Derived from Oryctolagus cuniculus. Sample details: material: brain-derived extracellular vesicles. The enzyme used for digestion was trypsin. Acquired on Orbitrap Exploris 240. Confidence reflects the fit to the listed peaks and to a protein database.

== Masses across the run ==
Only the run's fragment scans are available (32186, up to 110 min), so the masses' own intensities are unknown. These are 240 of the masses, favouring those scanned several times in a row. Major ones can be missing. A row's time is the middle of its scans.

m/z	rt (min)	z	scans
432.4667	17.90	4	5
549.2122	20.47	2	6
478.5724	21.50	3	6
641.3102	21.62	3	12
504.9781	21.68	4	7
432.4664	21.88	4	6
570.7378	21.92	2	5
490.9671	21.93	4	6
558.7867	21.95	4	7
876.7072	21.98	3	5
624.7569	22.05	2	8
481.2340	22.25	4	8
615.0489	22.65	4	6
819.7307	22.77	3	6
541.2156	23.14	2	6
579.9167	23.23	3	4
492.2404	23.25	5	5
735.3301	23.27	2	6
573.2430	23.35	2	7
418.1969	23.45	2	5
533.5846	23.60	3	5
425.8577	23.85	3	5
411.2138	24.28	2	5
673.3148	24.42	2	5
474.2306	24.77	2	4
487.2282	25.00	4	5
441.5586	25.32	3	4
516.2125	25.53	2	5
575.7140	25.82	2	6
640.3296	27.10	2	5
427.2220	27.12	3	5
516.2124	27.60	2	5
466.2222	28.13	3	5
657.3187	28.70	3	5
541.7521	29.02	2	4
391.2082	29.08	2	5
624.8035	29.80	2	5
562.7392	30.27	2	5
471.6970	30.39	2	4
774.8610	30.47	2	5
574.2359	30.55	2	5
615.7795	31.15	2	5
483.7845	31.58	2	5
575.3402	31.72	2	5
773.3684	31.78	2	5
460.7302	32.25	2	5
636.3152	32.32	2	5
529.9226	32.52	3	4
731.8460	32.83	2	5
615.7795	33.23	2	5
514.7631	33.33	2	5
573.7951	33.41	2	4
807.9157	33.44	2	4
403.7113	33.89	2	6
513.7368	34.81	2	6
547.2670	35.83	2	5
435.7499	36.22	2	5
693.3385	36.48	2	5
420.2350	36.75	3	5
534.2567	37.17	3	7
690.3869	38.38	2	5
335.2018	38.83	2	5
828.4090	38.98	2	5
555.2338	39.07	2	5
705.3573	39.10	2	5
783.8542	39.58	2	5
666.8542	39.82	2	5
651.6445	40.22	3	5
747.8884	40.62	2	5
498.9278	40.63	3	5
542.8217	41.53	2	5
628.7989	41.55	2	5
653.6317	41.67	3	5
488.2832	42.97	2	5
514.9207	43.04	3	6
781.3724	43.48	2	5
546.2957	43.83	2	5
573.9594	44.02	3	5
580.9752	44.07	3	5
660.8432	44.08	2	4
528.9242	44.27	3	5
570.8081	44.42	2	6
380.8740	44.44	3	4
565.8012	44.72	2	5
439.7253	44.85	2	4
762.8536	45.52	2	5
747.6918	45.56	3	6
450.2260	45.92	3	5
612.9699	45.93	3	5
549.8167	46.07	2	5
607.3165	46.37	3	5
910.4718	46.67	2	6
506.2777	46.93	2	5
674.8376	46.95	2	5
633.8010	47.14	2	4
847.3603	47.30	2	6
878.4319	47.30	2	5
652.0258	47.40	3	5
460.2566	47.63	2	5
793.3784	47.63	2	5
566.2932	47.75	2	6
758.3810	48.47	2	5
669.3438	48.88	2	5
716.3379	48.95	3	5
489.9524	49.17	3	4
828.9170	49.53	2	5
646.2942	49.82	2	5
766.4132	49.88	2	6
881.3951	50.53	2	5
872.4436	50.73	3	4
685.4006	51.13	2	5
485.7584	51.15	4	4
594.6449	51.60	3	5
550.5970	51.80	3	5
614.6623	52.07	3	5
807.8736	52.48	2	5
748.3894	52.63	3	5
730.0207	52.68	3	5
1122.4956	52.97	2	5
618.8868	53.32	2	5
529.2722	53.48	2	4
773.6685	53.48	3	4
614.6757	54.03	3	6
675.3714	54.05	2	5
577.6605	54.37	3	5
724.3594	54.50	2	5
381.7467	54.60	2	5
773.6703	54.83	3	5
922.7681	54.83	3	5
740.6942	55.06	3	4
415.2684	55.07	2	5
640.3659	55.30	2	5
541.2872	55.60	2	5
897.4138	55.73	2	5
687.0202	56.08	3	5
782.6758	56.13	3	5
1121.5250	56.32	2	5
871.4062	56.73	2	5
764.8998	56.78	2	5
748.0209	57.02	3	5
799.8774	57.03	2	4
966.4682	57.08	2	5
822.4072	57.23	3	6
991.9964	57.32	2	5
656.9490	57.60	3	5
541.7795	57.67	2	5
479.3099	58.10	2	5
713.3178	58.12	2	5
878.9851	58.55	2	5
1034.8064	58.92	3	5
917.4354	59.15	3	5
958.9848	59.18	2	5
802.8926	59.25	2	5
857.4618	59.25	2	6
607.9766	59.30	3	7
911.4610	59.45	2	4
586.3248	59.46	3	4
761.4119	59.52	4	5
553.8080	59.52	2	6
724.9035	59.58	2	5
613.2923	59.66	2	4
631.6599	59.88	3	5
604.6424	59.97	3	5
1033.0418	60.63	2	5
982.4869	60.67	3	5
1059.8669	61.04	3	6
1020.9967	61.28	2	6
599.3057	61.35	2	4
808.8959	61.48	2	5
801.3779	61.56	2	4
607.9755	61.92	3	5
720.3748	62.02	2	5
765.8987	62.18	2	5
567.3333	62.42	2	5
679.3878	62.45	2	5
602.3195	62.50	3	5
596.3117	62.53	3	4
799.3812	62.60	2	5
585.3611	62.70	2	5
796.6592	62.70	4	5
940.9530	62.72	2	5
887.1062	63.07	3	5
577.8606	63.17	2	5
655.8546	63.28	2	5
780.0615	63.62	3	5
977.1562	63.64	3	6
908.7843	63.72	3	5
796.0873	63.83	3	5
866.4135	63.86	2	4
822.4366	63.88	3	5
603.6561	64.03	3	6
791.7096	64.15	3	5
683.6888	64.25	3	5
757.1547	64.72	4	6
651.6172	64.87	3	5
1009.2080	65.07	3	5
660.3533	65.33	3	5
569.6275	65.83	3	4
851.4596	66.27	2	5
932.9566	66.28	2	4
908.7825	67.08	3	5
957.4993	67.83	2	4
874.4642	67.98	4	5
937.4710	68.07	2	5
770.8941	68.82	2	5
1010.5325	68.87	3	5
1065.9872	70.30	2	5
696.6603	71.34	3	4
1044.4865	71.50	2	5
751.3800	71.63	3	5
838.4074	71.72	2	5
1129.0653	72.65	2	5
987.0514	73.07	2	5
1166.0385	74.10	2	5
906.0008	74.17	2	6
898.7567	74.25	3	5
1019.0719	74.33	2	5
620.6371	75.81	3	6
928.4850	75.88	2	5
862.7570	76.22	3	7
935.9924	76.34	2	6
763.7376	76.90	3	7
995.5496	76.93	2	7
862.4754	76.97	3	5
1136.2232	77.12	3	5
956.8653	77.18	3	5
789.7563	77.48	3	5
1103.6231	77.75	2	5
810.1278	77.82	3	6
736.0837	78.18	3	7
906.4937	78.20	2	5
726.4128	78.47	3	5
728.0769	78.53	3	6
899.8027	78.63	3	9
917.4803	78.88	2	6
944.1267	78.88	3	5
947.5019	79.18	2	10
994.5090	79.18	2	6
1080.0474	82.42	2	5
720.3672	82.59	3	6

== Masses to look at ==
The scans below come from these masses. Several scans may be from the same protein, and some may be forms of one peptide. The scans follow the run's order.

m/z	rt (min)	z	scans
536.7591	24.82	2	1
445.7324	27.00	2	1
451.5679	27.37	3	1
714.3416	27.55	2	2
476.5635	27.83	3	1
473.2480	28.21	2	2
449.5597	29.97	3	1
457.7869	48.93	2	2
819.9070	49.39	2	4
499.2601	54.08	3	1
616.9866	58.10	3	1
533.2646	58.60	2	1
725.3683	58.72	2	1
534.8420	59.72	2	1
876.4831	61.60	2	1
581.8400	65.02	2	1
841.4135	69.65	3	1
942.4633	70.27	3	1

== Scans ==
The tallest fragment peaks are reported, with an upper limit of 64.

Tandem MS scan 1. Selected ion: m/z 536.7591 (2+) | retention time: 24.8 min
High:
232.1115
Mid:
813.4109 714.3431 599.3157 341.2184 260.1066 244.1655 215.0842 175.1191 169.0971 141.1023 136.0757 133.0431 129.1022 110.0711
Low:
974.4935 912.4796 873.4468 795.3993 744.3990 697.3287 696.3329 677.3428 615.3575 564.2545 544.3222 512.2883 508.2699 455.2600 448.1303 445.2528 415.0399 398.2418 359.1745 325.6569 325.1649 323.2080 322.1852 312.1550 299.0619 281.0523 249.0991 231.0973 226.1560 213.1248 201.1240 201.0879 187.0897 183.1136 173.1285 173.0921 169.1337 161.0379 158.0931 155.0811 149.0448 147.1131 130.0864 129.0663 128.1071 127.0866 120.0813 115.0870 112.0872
Ion assignments:
| m/z | ion |
|---|---|
| 147.1131 | y1 |
| 244.1655 | y2 |
| 341.2184 | y3 |
| 398.2418 | y4 |
| 455.2600 | y5 |
| 512.2883 | y6 |
| 599.3157 | y7 |
| 714.3431 | y8 |
| 813.4109 | y9 |
| 912.4796 | y10 |
| 260.1066 | b2 |
| 359.1745 | b3 |
| 129.1022 | y1-18 |
| 130.0864 | y1-17 |
| 226.1560 | y2-18 |
| 323.2080 | y3-18 |
| 696.3329 | y8-18 |
| 795.3993 | y9-18 |
| 133.0431 | a1 |
| 232.1115 | a2 |
| 127.0866 | GP-28 internal |
| 155.0811 | GP internal |
Hits: {"C[Carbamidomethyl]VVDSGGGPPK": "99%"}
Source protein: Neogenin (NEO1, A0A5F9CZL9)

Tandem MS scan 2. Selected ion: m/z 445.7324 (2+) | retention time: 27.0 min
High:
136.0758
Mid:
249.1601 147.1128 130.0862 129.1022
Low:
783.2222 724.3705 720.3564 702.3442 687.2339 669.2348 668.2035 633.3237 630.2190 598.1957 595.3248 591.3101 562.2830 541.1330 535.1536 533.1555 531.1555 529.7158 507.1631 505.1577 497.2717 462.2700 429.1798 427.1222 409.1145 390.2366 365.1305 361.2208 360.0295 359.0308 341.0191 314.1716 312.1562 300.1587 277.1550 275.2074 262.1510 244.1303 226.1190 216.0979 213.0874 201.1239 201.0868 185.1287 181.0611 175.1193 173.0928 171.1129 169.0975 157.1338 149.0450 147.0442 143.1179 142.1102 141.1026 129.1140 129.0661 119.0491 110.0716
Ion assignments:
| m/z | ion |
|---|---|
| 175.1193 | y1 |
| 262.1510 | y2 |
| 361.2208 | y3 |
| 462.2700 | y4 |
| 591.3101 | y5 |
| 720.3564 | y6 |
| 171.1129 | b2 |
| 300.1587 | b3 |
| 702.3442 | y6-18 |
| 143.1179 | a2 |
| 129.1140 | immonium R |
Hits: {"GLEETVSR": "90%"}
Source protein: Kinesin-like protein (KIF5C, G1SXR6)

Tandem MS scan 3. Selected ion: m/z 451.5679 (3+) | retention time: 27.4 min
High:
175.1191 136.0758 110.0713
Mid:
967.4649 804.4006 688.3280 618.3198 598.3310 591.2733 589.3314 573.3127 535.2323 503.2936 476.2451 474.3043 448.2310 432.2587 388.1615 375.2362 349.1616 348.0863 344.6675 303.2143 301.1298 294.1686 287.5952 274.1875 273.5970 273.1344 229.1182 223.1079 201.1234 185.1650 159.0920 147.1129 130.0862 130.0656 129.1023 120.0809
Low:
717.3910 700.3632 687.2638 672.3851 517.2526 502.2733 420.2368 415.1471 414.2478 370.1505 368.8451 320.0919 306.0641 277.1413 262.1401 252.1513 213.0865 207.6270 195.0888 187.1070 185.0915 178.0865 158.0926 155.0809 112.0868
Ion assignments:
| m/z | ion |
|---|---|
| 175.1191 | y1 |
| 274.1875 | y2 |
| 375.2362 | y3 |
| 474.3043 | y4 |
| 589.3314 | y5 |
| 717.3910 | y6 |
| 195.0888 | b2 |
| 349.1616 | b4 |
| 448.2310 | b5 |
| 158.0926 | y1-17 |
| 700.3632 | y6-17 |
| 517.2526 | b6-18 |
| 420.2368 | a5 |
| 110.0713 | immonium H |
| 112.0868 | immonium R-17 |
Hits: {"HGPGVSTQDVTVR": "99%"}
Source protein: Neogenin (NEO1, A0A5F9CZL9)
Probable co-eluting peptide: SYHYWDAEKR [z=3] - y2 303.2143, b3 388.1615, y3 432.2587, y4 503.2936, y5 618.3198, y6 804.4006, y7 967.4649

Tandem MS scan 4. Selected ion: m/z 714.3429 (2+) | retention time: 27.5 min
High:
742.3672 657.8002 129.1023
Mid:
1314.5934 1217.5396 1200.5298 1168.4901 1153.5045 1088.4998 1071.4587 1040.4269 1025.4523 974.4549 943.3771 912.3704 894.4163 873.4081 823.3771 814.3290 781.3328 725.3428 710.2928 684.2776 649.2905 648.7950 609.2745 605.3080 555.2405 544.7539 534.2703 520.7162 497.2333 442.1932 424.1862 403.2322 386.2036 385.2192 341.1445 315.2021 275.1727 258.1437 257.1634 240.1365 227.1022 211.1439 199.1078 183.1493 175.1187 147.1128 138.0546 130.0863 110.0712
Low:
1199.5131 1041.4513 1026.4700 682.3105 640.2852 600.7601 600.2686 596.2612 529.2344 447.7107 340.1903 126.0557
Ion assignments:
| m/z | ion |
|---|---|
| 147.1128 | y1 |
| 275.1727 | y2 |
| 403.2322 | y3 |
| 534.2703 | y4 |
| 605.3080 | y5 |
| 742.3672 | y6 |
| 873.4081 | y7 |
| 974.4549 | y8 |
| 1088.4998 | y9 |
| 544.7539 | y9^2+ |
| 1217.5396 | y10 |
| 609.2745 | y10^2+ |
| 1314.5934 | y11 |
| 657.8002 | y11^2+ |
| 211.1439 | b2 |
| 340.1903 | b3 |
| 823.3771 | b7 |
| 894.4163 | b8 |
| 447.7107 | b8^2+ |
| 1025.4523 | b9 |
| 1153.5045 | b10 |
| 129.1023 | y1-18 |
| 130.0863 | y1-17 |
| 257.1634 | y2-18 |
| 258.1437 | y2-17 |
| 385.2192 | y3-18 |
| 386.2036 | y3-17 |
| 725.3428 | y6-17 |
| 600.2686 | y10-18^2+ |
| 600.7601 | y10-17^2+ |
| 648.7950 | y11-18^2+ |
| 649.2905 | y11-17^2+ |
| 183.1493 | a2 |
| 199.1078 | PE-28 internal |
| 227.1022 | PE internal |
| 341.1445 | PEN internal |
| 442.1932 | PENT internal |
| 710.2928 | PENTMH internal |
| 110.0712 | immonium H |
Hits: {"LPENTMHAMQQK": "99%"}
Source protein: Actinin alpha 1 (ACTN1, A0A5F9DRU0)

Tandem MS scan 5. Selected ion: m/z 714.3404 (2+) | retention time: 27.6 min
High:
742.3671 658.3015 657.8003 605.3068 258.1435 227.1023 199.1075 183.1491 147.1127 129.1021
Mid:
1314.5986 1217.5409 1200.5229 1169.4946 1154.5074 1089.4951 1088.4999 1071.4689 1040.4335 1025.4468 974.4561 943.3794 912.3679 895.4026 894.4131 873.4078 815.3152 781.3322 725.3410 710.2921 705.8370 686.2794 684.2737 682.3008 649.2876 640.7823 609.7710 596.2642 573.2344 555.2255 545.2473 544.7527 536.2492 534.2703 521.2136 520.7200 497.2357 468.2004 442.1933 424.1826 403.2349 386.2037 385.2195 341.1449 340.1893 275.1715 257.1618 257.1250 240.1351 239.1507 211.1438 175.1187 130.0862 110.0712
The same precursor as scan 4 and at about the same time. The peaks in common include scan 4's y6, y7, y8, y9, y9^2+, y10, y11 and y11^2+.
Ion assignments:
| m/z | ion |
|---|---|
| 147.1127 | y1 |
| 275.1715 | y2 |
| 534.2703 | y4 |
| 605.3068 | y5 |
| 742.3671 | y6 |
| 873.4078 | y7 |
| 974.4561 | y8 |
| 1088.4999 | y9 |
| 544.7527 | y9^2+ |
| 1217.5409 | y10 |
| 1314.5986 | y11 |
| 657.8003 | y11^2+ |
| 211.1438 | b2 |
| 340.1893 | b3 |
| 894.4131 | b8 |
| 1025.4468 | b9 |
| 129.1021 | y1-18 |
| 130.0862 | y1-17 |
| 257.1618 | y2-18 |
| 258.1435 | y2-17 |
| 385.2195 | y3-18 |
| 386.2037 | y3-17 |
| 725.3410 | y6-17 |
| 1071.4689 | y9-17 |
| 1200.5229 | y10-17 |
| 649.2876 | y11-17^2+ |
| 183.1491 | a2 |
| 199.1075 | PE-28 internal |
| 227.1023 | PE internal |
| 257.1250 | QQ internal |
| 341.1449 | PEN internal |
| 442.1933 | PENT internal |
| 468.2004 | HAMQ internal |
| 573.2344 | PENTM internal |
| 710.2921 | PENTMH internal |
| 110.0712 | immonium H |
| 658.3015 | y11^2+ isotope |
| 1089.4951 | y9 isotope |
Hits: {"LPENTMHAMQQK": "99%"}
Source protein: Actinin alpha 1 (ACTN1, A0A5F9DRU0)

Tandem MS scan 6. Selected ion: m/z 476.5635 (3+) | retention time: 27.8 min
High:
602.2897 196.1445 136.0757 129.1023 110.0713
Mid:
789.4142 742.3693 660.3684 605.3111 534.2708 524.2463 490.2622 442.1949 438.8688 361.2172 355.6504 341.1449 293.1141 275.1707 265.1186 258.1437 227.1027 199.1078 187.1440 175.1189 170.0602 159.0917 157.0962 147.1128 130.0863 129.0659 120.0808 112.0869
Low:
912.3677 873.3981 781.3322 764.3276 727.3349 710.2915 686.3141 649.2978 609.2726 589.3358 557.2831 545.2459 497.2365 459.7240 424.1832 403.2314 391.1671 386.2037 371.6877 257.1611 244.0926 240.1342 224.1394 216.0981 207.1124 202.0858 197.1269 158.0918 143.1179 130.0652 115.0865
Same neutral mass as scan 5, at another charge and at about the same time. Recurring here: that scan's y1, y2, y4, y5, y6 and y7.
Ion assignments:
| m/z | ion |
|---|---|
| 147.1128 | y1 |
| 275.1707 | y2 |
| 403.2314 | y3 |
| 534.2708 | y4 |
| 605.3111 | y5 |
| 742.3693 | y6 |
| 371.6877 | y6^2+ |
| 873.3981 | y7 |
| 609.2726 | y10^2+ |
| 438.8688 | y11^3+ |
| 686.3141 | b6 |
| 129.1023 | y1-18 |
| 130.0863 | y1-17 |
| 257.1611 | y2-18 |
| 258.1437 | y2-17 |
| 386.2037 | y3-17 |
| 649.2978 | y11-17^2+ |
| 341.1449 | PEN internal |
| 442.1949 | PENT internal |
| 710.2915 | PENTMH internal |
| 110.0713 | immonium H |
Hits: {"LPENTMHAMQQK": "99%"}
Source protein: Actinin alpha 1 (ACTN1, A0A5F9DRU0)

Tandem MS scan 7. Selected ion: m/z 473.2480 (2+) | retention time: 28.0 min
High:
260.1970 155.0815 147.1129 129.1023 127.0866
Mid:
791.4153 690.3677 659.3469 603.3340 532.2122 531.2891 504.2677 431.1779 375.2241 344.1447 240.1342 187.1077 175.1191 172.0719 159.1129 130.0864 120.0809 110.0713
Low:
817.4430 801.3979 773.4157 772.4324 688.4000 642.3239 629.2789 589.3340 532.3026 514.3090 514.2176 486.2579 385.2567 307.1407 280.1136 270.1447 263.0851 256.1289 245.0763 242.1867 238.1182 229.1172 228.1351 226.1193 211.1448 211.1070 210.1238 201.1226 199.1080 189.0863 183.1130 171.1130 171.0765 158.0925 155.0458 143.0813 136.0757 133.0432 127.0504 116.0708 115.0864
Ion assignments:
| m/z | ion |
|---|---|
| 147.1129 | y1 |
| 260.1970 | y2 |
| 375.2241 | y3 |
| 504.2677 | y4 |
| 603.3340 | y5 |
| 690.3677 | y6 |
| 791.4153 | y7 |
| 155.0815 | b2 |
| 256.1289 | b3 |
| 129.1023 | y1-18 |
| 130.0864 | y1-17 |
| 242.1867 | y2-18 |
| 486.2579 | y4-18 |
| 238.1182 | b3-18 |
| 127.0866 | a2 |
| 228.1351 | a3 |
| 159.1129 | SV-28 internal |
| 171.0765 | TS-18 internal |
| 171.1130 | PT-28 internal |
| 187.1077 | SV internal |
| 189.0863 | TS internal |
| 199.1080 | PT internal |
| 201.1226 | VE-28 internal |
| 211.1070 | VE-18 internal |
| 229.1172 | VE internal |
| 245.0763 | ED internal |
| 344.1447 | VED internal |
| 431.1779 | SVED internal |
| 629.2789 | PTSVED internal |
Hits: {"GPTSVEDIK": "99%"}
Source protein: Nucleophosmin (NPM1, B7NZF9)

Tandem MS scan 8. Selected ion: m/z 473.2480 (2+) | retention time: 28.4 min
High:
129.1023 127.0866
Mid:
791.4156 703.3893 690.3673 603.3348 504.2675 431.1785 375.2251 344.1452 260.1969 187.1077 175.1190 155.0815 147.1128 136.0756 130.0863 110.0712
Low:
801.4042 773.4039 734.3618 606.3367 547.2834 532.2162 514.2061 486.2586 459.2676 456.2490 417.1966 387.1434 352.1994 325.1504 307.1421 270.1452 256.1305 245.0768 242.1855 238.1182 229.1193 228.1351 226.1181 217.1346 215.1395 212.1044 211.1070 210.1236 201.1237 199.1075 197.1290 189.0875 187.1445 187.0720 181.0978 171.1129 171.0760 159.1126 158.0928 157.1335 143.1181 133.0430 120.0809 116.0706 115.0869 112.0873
The same precursor as scan 7 and at about the same time. The peaks in common include that scan's b3, y1, y2, y3, y4, y5, y6 and y7.
Ion assignments:
| m/z | ion |
|---|---|
| 147.1128 | y1 |
| 260.1969 | y2 |
| 375.2251 | y3 |
| 504.2675 | y4 |
| 603.3348 | y5 |
| 690.3673 | y6 |
| 791.4156 | y7 |
| 155.0815 | b2 |
| 256.1305 | b3 |
| 129.1023 | y1-18 |
| 130.0863 | y1-17 |
| 242.1855 | y2-18 |
| 486.2586 | y4-18 |
| 773.4039 | y7-18 |
| 238.1182 | b3-18 |
| 325.1504 | b4-18 |
| 127.0866 | a2 |
| 228.1351 | a3 |
| 159.1126 | SV-28 internal |
| 171.0760 | TS-18 internal |
| 171.1129 | PT-28 internal |
| 181.0978 | PT-18 internal |
| 187.1077 | SV internal |
| 189.0875 | TS internal |
| 199.1075 | PT internal |
| 201.1237 | VE-28 internal |
| 211.1070 | VE-18 internal |
| 229.1193 | VE internal |
| 245.0768 | ED internal |
| 344.1452 | VED internal |
| 417.1966 | TSVE internal |
| 431.1785 | SVED internal |
Hits: {"GPTSVEDIK": "99%"}
Source protein: Nucleophosmin (NPM1, B7NZF9)

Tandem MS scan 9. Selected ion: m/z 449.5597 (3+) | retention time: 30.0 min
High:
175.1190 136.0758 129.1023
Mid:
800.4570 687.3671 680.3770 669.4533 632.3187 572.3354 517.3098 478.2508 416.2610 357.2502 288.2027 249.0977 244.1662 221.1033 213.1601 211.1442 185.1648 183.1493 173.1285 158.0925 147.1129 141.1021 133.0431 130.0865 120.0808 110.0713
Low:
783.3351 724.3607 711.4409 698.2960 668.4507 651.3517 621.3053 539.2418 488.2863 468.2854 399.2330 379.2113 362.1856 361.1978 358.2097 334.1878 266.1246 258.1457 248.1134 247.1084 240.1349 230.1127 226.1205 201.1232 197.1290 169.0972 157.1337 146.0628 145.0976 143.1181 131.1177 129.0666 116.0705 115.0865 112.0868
Ion assignments:
| m/z | ion |
|---|---|
| 175.1190 | y1 |
| 288.2027 | y2 |
| 416.2610 | y3 |
| 517.3098 | y4 |
| 680.3770 | y5 |
| 266.1246 | b2 |
| 379.2113 | b3 |
| 539.2418 | b4 |
| 158.0925 | y1-17 |
| 399.2330 | y3-17 |
| 248.1134 | b2-18 |
| 249.0977 | b2-17 |
| 361.1978 | b3-18 |
| 362.1856 | b3-17 |
| 110.0713 | immonium H |
| 112.0868 | immonium R-17 |
| 133.0431 | immonium C(cam) |
| 136.0758 | immonium Y |
Hits: {"QHLC[Carbamidomethyl]QYTQLR": "99%"}
Source protein: Growth arrest-specific protein 7 (GAS7, A0A5F9DCT4)

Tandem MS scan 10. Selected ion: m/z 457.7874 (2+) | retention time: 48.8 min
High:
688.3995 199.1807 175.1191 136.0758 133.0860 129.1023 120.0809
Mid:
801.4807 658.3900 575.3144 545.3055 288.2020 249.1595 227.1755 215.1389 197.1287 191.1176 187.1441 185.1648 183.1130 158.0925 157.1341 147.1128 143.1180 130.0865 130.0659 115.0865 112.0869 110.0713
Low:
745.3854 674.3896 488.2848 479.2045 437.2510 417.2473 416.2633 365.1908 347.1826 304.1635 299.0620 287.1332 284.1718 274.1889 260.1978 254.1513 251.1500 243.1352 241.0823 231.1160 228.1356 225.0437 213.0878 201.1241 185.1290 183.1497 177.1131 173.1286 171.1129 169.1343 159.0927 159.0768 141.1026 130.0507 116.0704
Ion assignments:
| m/z | ion |
|---|---|
| 175.1191 | y1 |
| 304.1635 | y2 |
| 417.2473 | y3 |
| 488.2848 | y4 |
| 575.3144 | y5 |
| 688.3995 | y6 |
| 801.4807 | y7 |
| 227.1755 | b2 |
| 158.0925 | y1-17 |
| 287.1332 | y2-17 |
| 199.1807 | a2 |
| 112.0869 | immonium R-17 |
Hits: {"ILLSALER": "35%", "LLLSALER": "30%", "LILSALER": "30%"}
I/L variants: identical fragment masses.
Source protein: Voltage-dependent T-type calcium channel subunit alpha (CACNA1G, A0A5F9DV83)

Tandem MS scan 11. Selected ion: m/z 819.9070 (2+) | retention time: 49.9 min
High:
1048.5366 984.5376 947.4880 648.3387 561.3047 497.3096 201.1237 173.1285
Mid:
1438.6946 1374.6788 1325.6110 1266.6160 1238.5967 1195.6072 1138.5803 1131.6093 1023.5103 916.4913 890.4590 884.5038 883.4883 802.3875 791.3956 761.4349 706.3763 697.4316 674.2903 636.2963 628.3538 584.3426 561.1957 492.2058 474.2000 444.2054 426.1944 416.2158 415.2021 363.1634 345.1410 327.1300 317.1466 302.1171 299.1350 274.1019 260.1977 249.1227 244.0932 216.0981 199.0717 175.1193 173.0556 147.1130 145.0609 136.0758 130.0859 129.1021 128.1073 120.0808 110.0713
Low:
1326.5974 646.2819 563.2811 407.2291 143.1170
Ion assignments: none
Hits: unknown

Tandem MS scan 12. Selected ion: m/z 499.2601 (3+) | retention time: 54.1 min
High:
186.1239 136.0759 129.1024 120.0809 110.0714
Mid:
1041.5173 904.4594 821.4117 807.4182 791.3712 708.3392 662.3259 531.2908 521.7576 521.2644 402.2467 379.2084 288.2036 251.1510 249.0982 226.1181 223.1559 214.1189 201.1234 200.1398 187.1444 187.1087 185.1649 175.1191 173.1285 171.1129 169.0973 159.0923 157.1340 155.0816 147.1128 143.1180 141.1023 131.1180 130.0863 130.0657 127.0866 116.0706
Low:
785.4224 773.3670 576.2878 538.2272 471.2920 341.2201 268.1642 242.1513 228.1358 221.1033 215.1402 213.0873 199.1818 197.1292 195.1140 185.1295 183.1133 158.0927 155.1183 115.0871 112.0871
Ion assignments:
| m/z | ion |
|---|---|
| 175.1191 | y1 |
| 402.2467 | y3 |
| 531.2908 | y4 |
| 662.3259 | y5 |
| 791.3712 | y6 |
| 904.4594 | y7 |
| 1041.5173 | y8 |
| 521.2644 | y8^2+ |
| 214.1189 | b2 |
| 158.0927 | y1-17 |
| 773.3670 | y6-18 |
| 576.2878 | y9-18^2+ |
| 186.1239 | a2 |
| 341.2201 | VIQ internal |
| 379.2084 | IQH internal |
| 110.0714 | immonium H |
| 112.0871 | immonium R-17 |
Hits: {"NVIQHLEMELNR": "99%"}
Source protein: Kinesin-like protein (KIF5C, G1SXR6)

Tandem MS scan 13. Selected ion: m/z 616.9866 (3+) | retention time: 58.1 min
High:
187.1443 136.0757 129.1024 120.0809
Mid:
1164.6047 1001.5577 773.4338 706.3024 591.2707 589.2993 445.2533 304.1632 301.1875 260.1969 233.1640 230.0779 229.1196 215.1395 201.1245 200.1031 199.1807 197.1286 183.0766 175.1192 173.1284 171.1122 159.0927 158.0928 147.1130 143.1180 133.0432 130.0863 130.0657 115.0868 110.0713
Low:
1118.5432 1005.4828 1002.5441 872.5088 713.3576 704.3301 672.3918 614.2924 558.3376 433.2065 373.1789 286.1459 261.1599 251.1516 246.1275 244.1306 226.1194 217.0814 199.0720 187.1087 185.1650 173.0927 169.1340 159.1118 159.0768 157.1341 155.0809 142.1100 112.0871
Ion assignments:
| m/z | ion |
|---|---|
| 147.1130 | y1 |
| 260.1969 | y2 |
| 672.3918 | y5 |
| 773.4338 | y6 |
| 872.5088 | y7 |
| 1001.5577 | y8 |
| 1164.6047 | y9 |
| 200.1031 | b2 |
| 129.1024 | y1-18 |
| 130.0863 | y1-17 |
| 183.0766 | b2-17 |
| 226.1194 | SVG-18 internal |
| 244.1306 | SVG internal |
| 110.0713 | immonium H |
| 120.0809 | immonium F |
| 136.0757 | immonium Y |
Hits: {"AQESVGIYEVTHQFLK": "99%"}
Source protein: CXXC motif containing zinc binding protein (CZIB, G1T461)

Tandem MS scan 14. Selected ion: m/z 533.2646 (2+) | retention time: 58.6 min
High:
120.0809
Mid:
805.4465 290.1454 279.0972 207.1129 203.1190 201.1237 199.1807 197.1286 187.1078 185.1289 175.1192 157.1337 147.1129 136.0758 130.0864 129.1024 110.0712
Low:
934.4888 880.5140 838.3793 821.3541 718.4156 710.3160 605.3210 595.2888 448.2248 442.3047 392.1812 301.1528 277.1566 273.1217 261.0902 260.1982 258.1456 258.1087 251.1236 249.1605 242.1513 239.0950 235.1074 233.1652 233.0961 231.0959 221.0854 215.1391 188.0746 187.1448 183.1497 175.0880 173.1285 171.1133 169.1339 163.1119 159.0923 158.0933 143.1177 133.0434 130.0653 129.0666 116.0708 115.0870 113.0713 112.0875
Ion assignments:
| m/z | ion |
|---|---|
| 175.1192 | y1 |
| 605.3210 | y4 |
| 718.4156 | y5 |
| 805.4465 | y6 |
| 934.4888 | y7 |
| 261.0902 | b2 |
| 158.0933 | y1-17 |
| 233.0961 | a2 |
| 112.0875 | immonium R-17 |
| 159.0923 | immonium W |
Hits: {"MESLMWIR": "90%"}
Source protein: D-ribitol-5-phosphate cytidylyltransferase (CRPPA, G1U4Y8)

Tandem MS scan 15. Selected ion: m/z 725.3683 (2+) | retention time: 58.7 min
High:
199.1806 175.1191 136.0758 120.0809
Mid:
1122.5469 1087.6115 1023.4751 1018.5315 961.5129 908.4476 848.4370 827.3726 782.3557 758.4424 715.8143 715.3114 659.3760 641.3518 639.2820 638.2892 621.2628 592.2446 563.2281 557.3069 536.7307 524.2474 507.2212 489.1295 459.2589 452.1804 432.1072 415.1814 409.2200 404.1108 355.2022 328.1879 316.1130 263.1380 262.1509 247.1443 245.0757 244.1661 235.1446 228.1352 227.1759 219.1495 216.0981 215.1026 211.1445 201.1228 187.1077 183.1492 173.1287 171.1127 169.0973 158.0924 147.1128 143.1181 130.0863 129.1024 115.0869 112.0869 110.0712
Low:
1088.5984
Ion assignments:
| m/z | ion |
|---|---|
| 175.1191 | y1 |
| 908.4476 | y7 |
| 1023.4751 | y8 |
| 1122.5469 | y9 |
| 215.1026 | b2 |
| 328.1879 | b3 |
| 158.0924 | y1-17 |
| 187.1077 | a2 |
| 112.0869 | immonium R-17 |
| 120.0809 | immonium F |
Hits: {"VDLVDENFTELR": "90%"}
Source protein: Ubiquitin-conjugating enzyme E2 K (UBE2K, G1SPV0)

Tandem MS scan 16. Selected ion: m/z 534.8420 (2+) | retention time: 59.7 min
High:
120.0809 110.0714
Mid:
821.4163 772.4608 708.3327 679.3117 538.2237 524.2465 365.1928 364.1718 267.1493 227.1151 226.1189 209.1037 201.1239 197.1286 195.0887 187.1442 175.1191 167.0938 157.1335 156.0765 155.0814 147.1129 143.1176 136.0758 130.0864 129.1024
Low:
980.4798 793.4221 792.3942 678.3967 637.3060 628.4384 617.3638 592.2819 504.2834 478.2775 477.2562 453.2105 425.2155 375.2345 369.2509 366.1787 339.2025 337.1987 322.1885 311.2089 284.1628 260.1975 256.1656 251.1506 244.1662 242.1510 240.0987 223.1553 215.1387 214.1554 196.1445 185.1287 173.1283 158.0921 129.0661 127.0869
Ion assignments:
| m/z | ion |
|---|---|
| 147.1129 | y1 |
| 260.1975 | y2 |
| 628.4384 | y6 |
| 129.1024 | y1-18 |
| 130.0864 | y1-17 |
| 240.0987 | b3-17 |
| 678.3967 | b8-18 |
| 158.0921 | a2 |
Hits: {"QGAAIIAALIK": "90%"}
Source protein: D-ribitol-5-phosphate cytidylyltransferase (CRPPA, G1U4Y8)

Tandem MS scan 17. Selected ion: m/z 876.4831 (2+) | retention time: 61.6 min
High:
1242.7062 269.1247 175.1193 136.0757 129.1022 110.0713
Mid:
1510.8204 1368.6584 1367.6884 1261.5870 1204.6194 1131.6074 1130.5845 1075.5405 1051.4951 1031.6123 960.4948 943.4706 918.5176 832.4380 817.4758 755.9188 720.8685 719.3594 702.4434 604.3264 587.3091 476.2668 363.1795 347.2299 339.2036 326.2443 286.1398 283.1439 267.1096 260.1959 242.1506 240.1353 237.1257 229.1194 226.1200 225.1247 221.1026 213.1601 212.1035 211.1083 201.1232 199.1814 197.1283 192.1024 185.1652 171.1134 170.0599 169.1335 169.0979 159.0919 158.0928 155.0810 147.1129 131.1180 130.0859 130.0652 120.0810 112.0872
Ion assignments:
| m/z | ion |
|---|---|
| 147.1129 | y1 |
| 260.1959 | y2 |
| 347.2299 | y3 |
| 702.4434 | y6 |
| 817.4758 | y7 |
| 918.5176 | y8 |
| 1031.6123 | y9 |
| 1242.7062 | y11 |
| 1510.8204 | y14 |
| 755.9188 | y14^2+ |
| 242.1506 | b2 |
| 339.2036 | b3 |
| 129.1022 | y1-18 |
| 130.0859 | y1-17 |
| 225.1247 | b2-17 |
| 269.1247 | PGN internal |
| 283.1439 | QPG internal |
Hits: {"IQPGNPNLTDLELSLK": "99%"}
Source protein: AP complex subunit beta (AP1B1, G1SXB8)

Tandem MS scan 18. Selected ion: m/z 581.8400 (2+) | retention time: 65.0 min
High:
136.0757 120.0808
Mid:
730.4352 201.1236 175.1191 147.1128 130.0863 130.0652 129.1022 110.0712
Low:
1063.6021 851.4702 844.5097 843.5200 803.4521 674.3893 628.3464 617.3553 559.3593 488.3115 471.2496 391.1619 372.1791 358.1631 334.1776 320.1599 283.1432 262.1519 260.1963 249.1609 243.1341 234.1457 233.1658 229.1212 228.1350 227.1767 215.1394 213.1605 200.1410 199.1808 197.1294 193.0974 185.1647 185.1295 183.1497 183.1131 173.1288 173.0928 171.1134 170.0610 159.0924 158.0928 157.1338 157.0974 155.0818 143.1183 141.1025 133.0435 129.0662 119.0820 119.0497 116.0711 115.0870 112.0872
Ion assignments:
| m/z | ion |
|---|---|
| 147.1128 | y1 |
| 260.1963 | y2 |
| 488.3115 | y4 |
| 617.3553 | y5 |
| 730.4352 | y6 |
| 843.5200 | y7 |
| 1063.6021 | y9 |
| 157.0974 | b2 |
| 320.1599 | b3 |
| 130.0863 | y1-17 |
| 129.1022 | a2 |
| 334.1776 | GYL internal |
| 358.1631 | EEV internal |
| 372.1791 | LEE internal |
| 136.0757 | immonium Y |
Hits: {"VGYLLEEVLK": "99%"}
Source protein: D-ribitol-5-phosphate cytidylyltransferase (CRPPA, G1U4Y8)

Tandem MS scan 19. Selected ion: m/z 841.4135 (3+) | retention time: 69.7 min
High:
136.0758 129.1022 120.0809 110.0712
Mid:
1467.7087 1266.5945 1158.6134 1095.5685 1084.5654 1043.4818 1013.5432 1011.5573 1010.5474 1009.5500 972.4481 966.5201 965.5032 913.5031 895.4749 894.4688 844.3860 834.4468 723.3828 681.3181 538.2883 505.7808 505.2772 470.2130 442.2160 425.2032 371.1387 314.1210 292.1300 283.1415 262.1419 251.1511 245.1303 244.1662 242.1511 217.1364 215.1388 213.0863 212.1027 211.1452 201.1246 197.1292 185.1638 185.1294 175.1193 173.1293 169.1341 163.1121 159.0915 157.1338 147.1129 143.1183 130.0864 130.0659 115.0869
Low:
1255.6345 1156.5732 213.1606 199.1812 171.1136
Ion assignments: none
Hits: none found
A peptide near this m/z would explain some peaks: VHTVEDYQAIVDAEWNILYDK [z=3] - y1 147.1129, y2 262.1419, y3 425.2032, y4 538.2883, b6 681.3181, b7 844.3860, b8 972.4481, b9 1043.4818, b11 1255.6345, y10 1266.5945

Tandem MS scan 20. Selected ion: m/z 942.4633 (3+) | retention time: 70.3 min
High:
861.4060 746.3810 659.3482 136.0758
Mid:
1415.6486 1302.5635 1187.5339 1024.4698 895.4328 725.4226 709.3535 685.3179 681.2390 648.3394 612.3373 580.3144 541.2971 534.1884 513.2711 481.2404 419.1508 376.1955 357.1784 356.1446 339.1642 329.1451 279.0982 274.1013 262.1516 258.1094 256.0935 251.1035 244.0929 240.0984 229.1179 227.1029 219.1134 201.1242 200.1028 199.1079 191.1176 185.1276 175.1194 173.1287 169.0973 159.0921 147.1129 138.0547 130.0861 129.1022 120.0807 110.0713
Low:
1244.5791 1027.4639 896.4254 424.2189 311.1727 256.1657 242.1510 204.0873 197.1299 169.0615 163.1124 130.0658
Ion assignments:
| m/z | ion |
|---|---|
| 175.1194 | y1 |
| 262.1516 | y2 |
| 376.1955 | y3 |
| 659.3482 | y6 |
| 746.3810 | y7 |
| 861.4060 | y8 |
| 1024.4698 | y9 |
| 1187.5339 | y10 |
| 1302.5635 | y11 |
| 1415.6486 | y12 |
| 229.1179 | b2 |
| 357.1784 | b3 |
| 541.2971 | b5 |
| 612.3373 | b6 |
| 725.4226 | b7 |
| 339.1642 | b3-18 |
| 201.1242 | a2 |
| 185.1276 | IA internal |
| 200.1028 | AQ internal |
| 240.0984 | EQ-18 internal |
| 242.1510 | QI internal |
| 244.0929 | NE internal |
| 251.1035 | DY-28 internal |
| 256.1657 | IAA internal |
| 258.1094 | EQ internal |
| 279.0982 | DY internal |
| 329.1451 | AQE internal |
| 136.0758 | immonium Y |
Hits: {"VEQIAAIAQELNELDYYDSPSVNSR picked at isotope +1": "95%"}
Source protein: Actinin alpha 1 (ACTN1, A0A5F9DRU0)

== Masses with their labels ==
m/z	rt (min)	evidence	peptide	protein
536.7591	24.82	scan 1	C[Carbamidomethyl]VVDSGGGPPK	NEO1
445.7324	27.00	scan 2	GLEETVSR	KIF5C
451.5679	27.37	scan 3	HGPGVSTQDVTVR	NEO1
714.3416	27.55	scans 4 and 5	LPENTMHAMQQK	ACTN1
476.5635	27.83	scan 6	LPENTMHAMQQK	ACTN1
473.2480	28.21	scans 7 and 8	GPTSVEDIK	NPM1
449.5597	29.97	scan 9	QHLC[Carbamidomethyl]QYTQLR	GAS7
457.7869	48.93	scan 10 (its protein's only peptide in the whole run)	ILLSALER (I or L uncertain)	CACNA1G (rests on one peptide)
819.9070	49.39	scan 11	unknown	-
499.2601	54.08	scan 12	NVIQHLEMELNR	KIF5C
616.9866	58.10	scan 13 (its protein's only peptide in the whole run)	AQESVGIYEVTHQFLK	CZIB (rests on one peptide)
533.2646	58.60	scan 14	MESLMWIR	CRPPA
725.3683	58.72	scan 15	VDLVDENFTELR	UBE2K
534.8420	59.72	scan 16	QGAAIIAALIK	CRPPA
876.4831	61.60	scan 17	IQPGNPNLTDLELSLK	AP1B1
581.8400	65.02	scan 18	VGYLLEEVLK	CRPPA
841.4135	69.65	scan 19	unknown	-
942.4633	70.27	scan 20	VEQIAAIAQELNELDYYDSPSVNSR picked at isotope +1	ACTN1

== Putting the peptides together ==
- Scans 1 and 3: 2 peptides of Neogenin (NEO1, A0A5F9CZL9). These scans cover residues 209-219 and 624-636 of its 1424 residues.
- Scans 2 and 12: 2 peptides of Kinesin-like protein (KIF5C, G1SXR6). These scans cover residues 347-358 and 775-782 of its 946 residues.
- Scans 4, 5, 6 and 20: 2 peptides of Actinin alpha 1 (ACTN1, A0A5F9DRU0). These scans cover residues 369-380 and 519-543 of its 982 residues.
- Scans 14, 16 and 18: 3 peptides of D-ribitol-5-phosphate cytidylyltransferase (CRPPA, G1U4Y8). These scans cover residues 287-296, 377-384 and 417-427 of its 440 residues.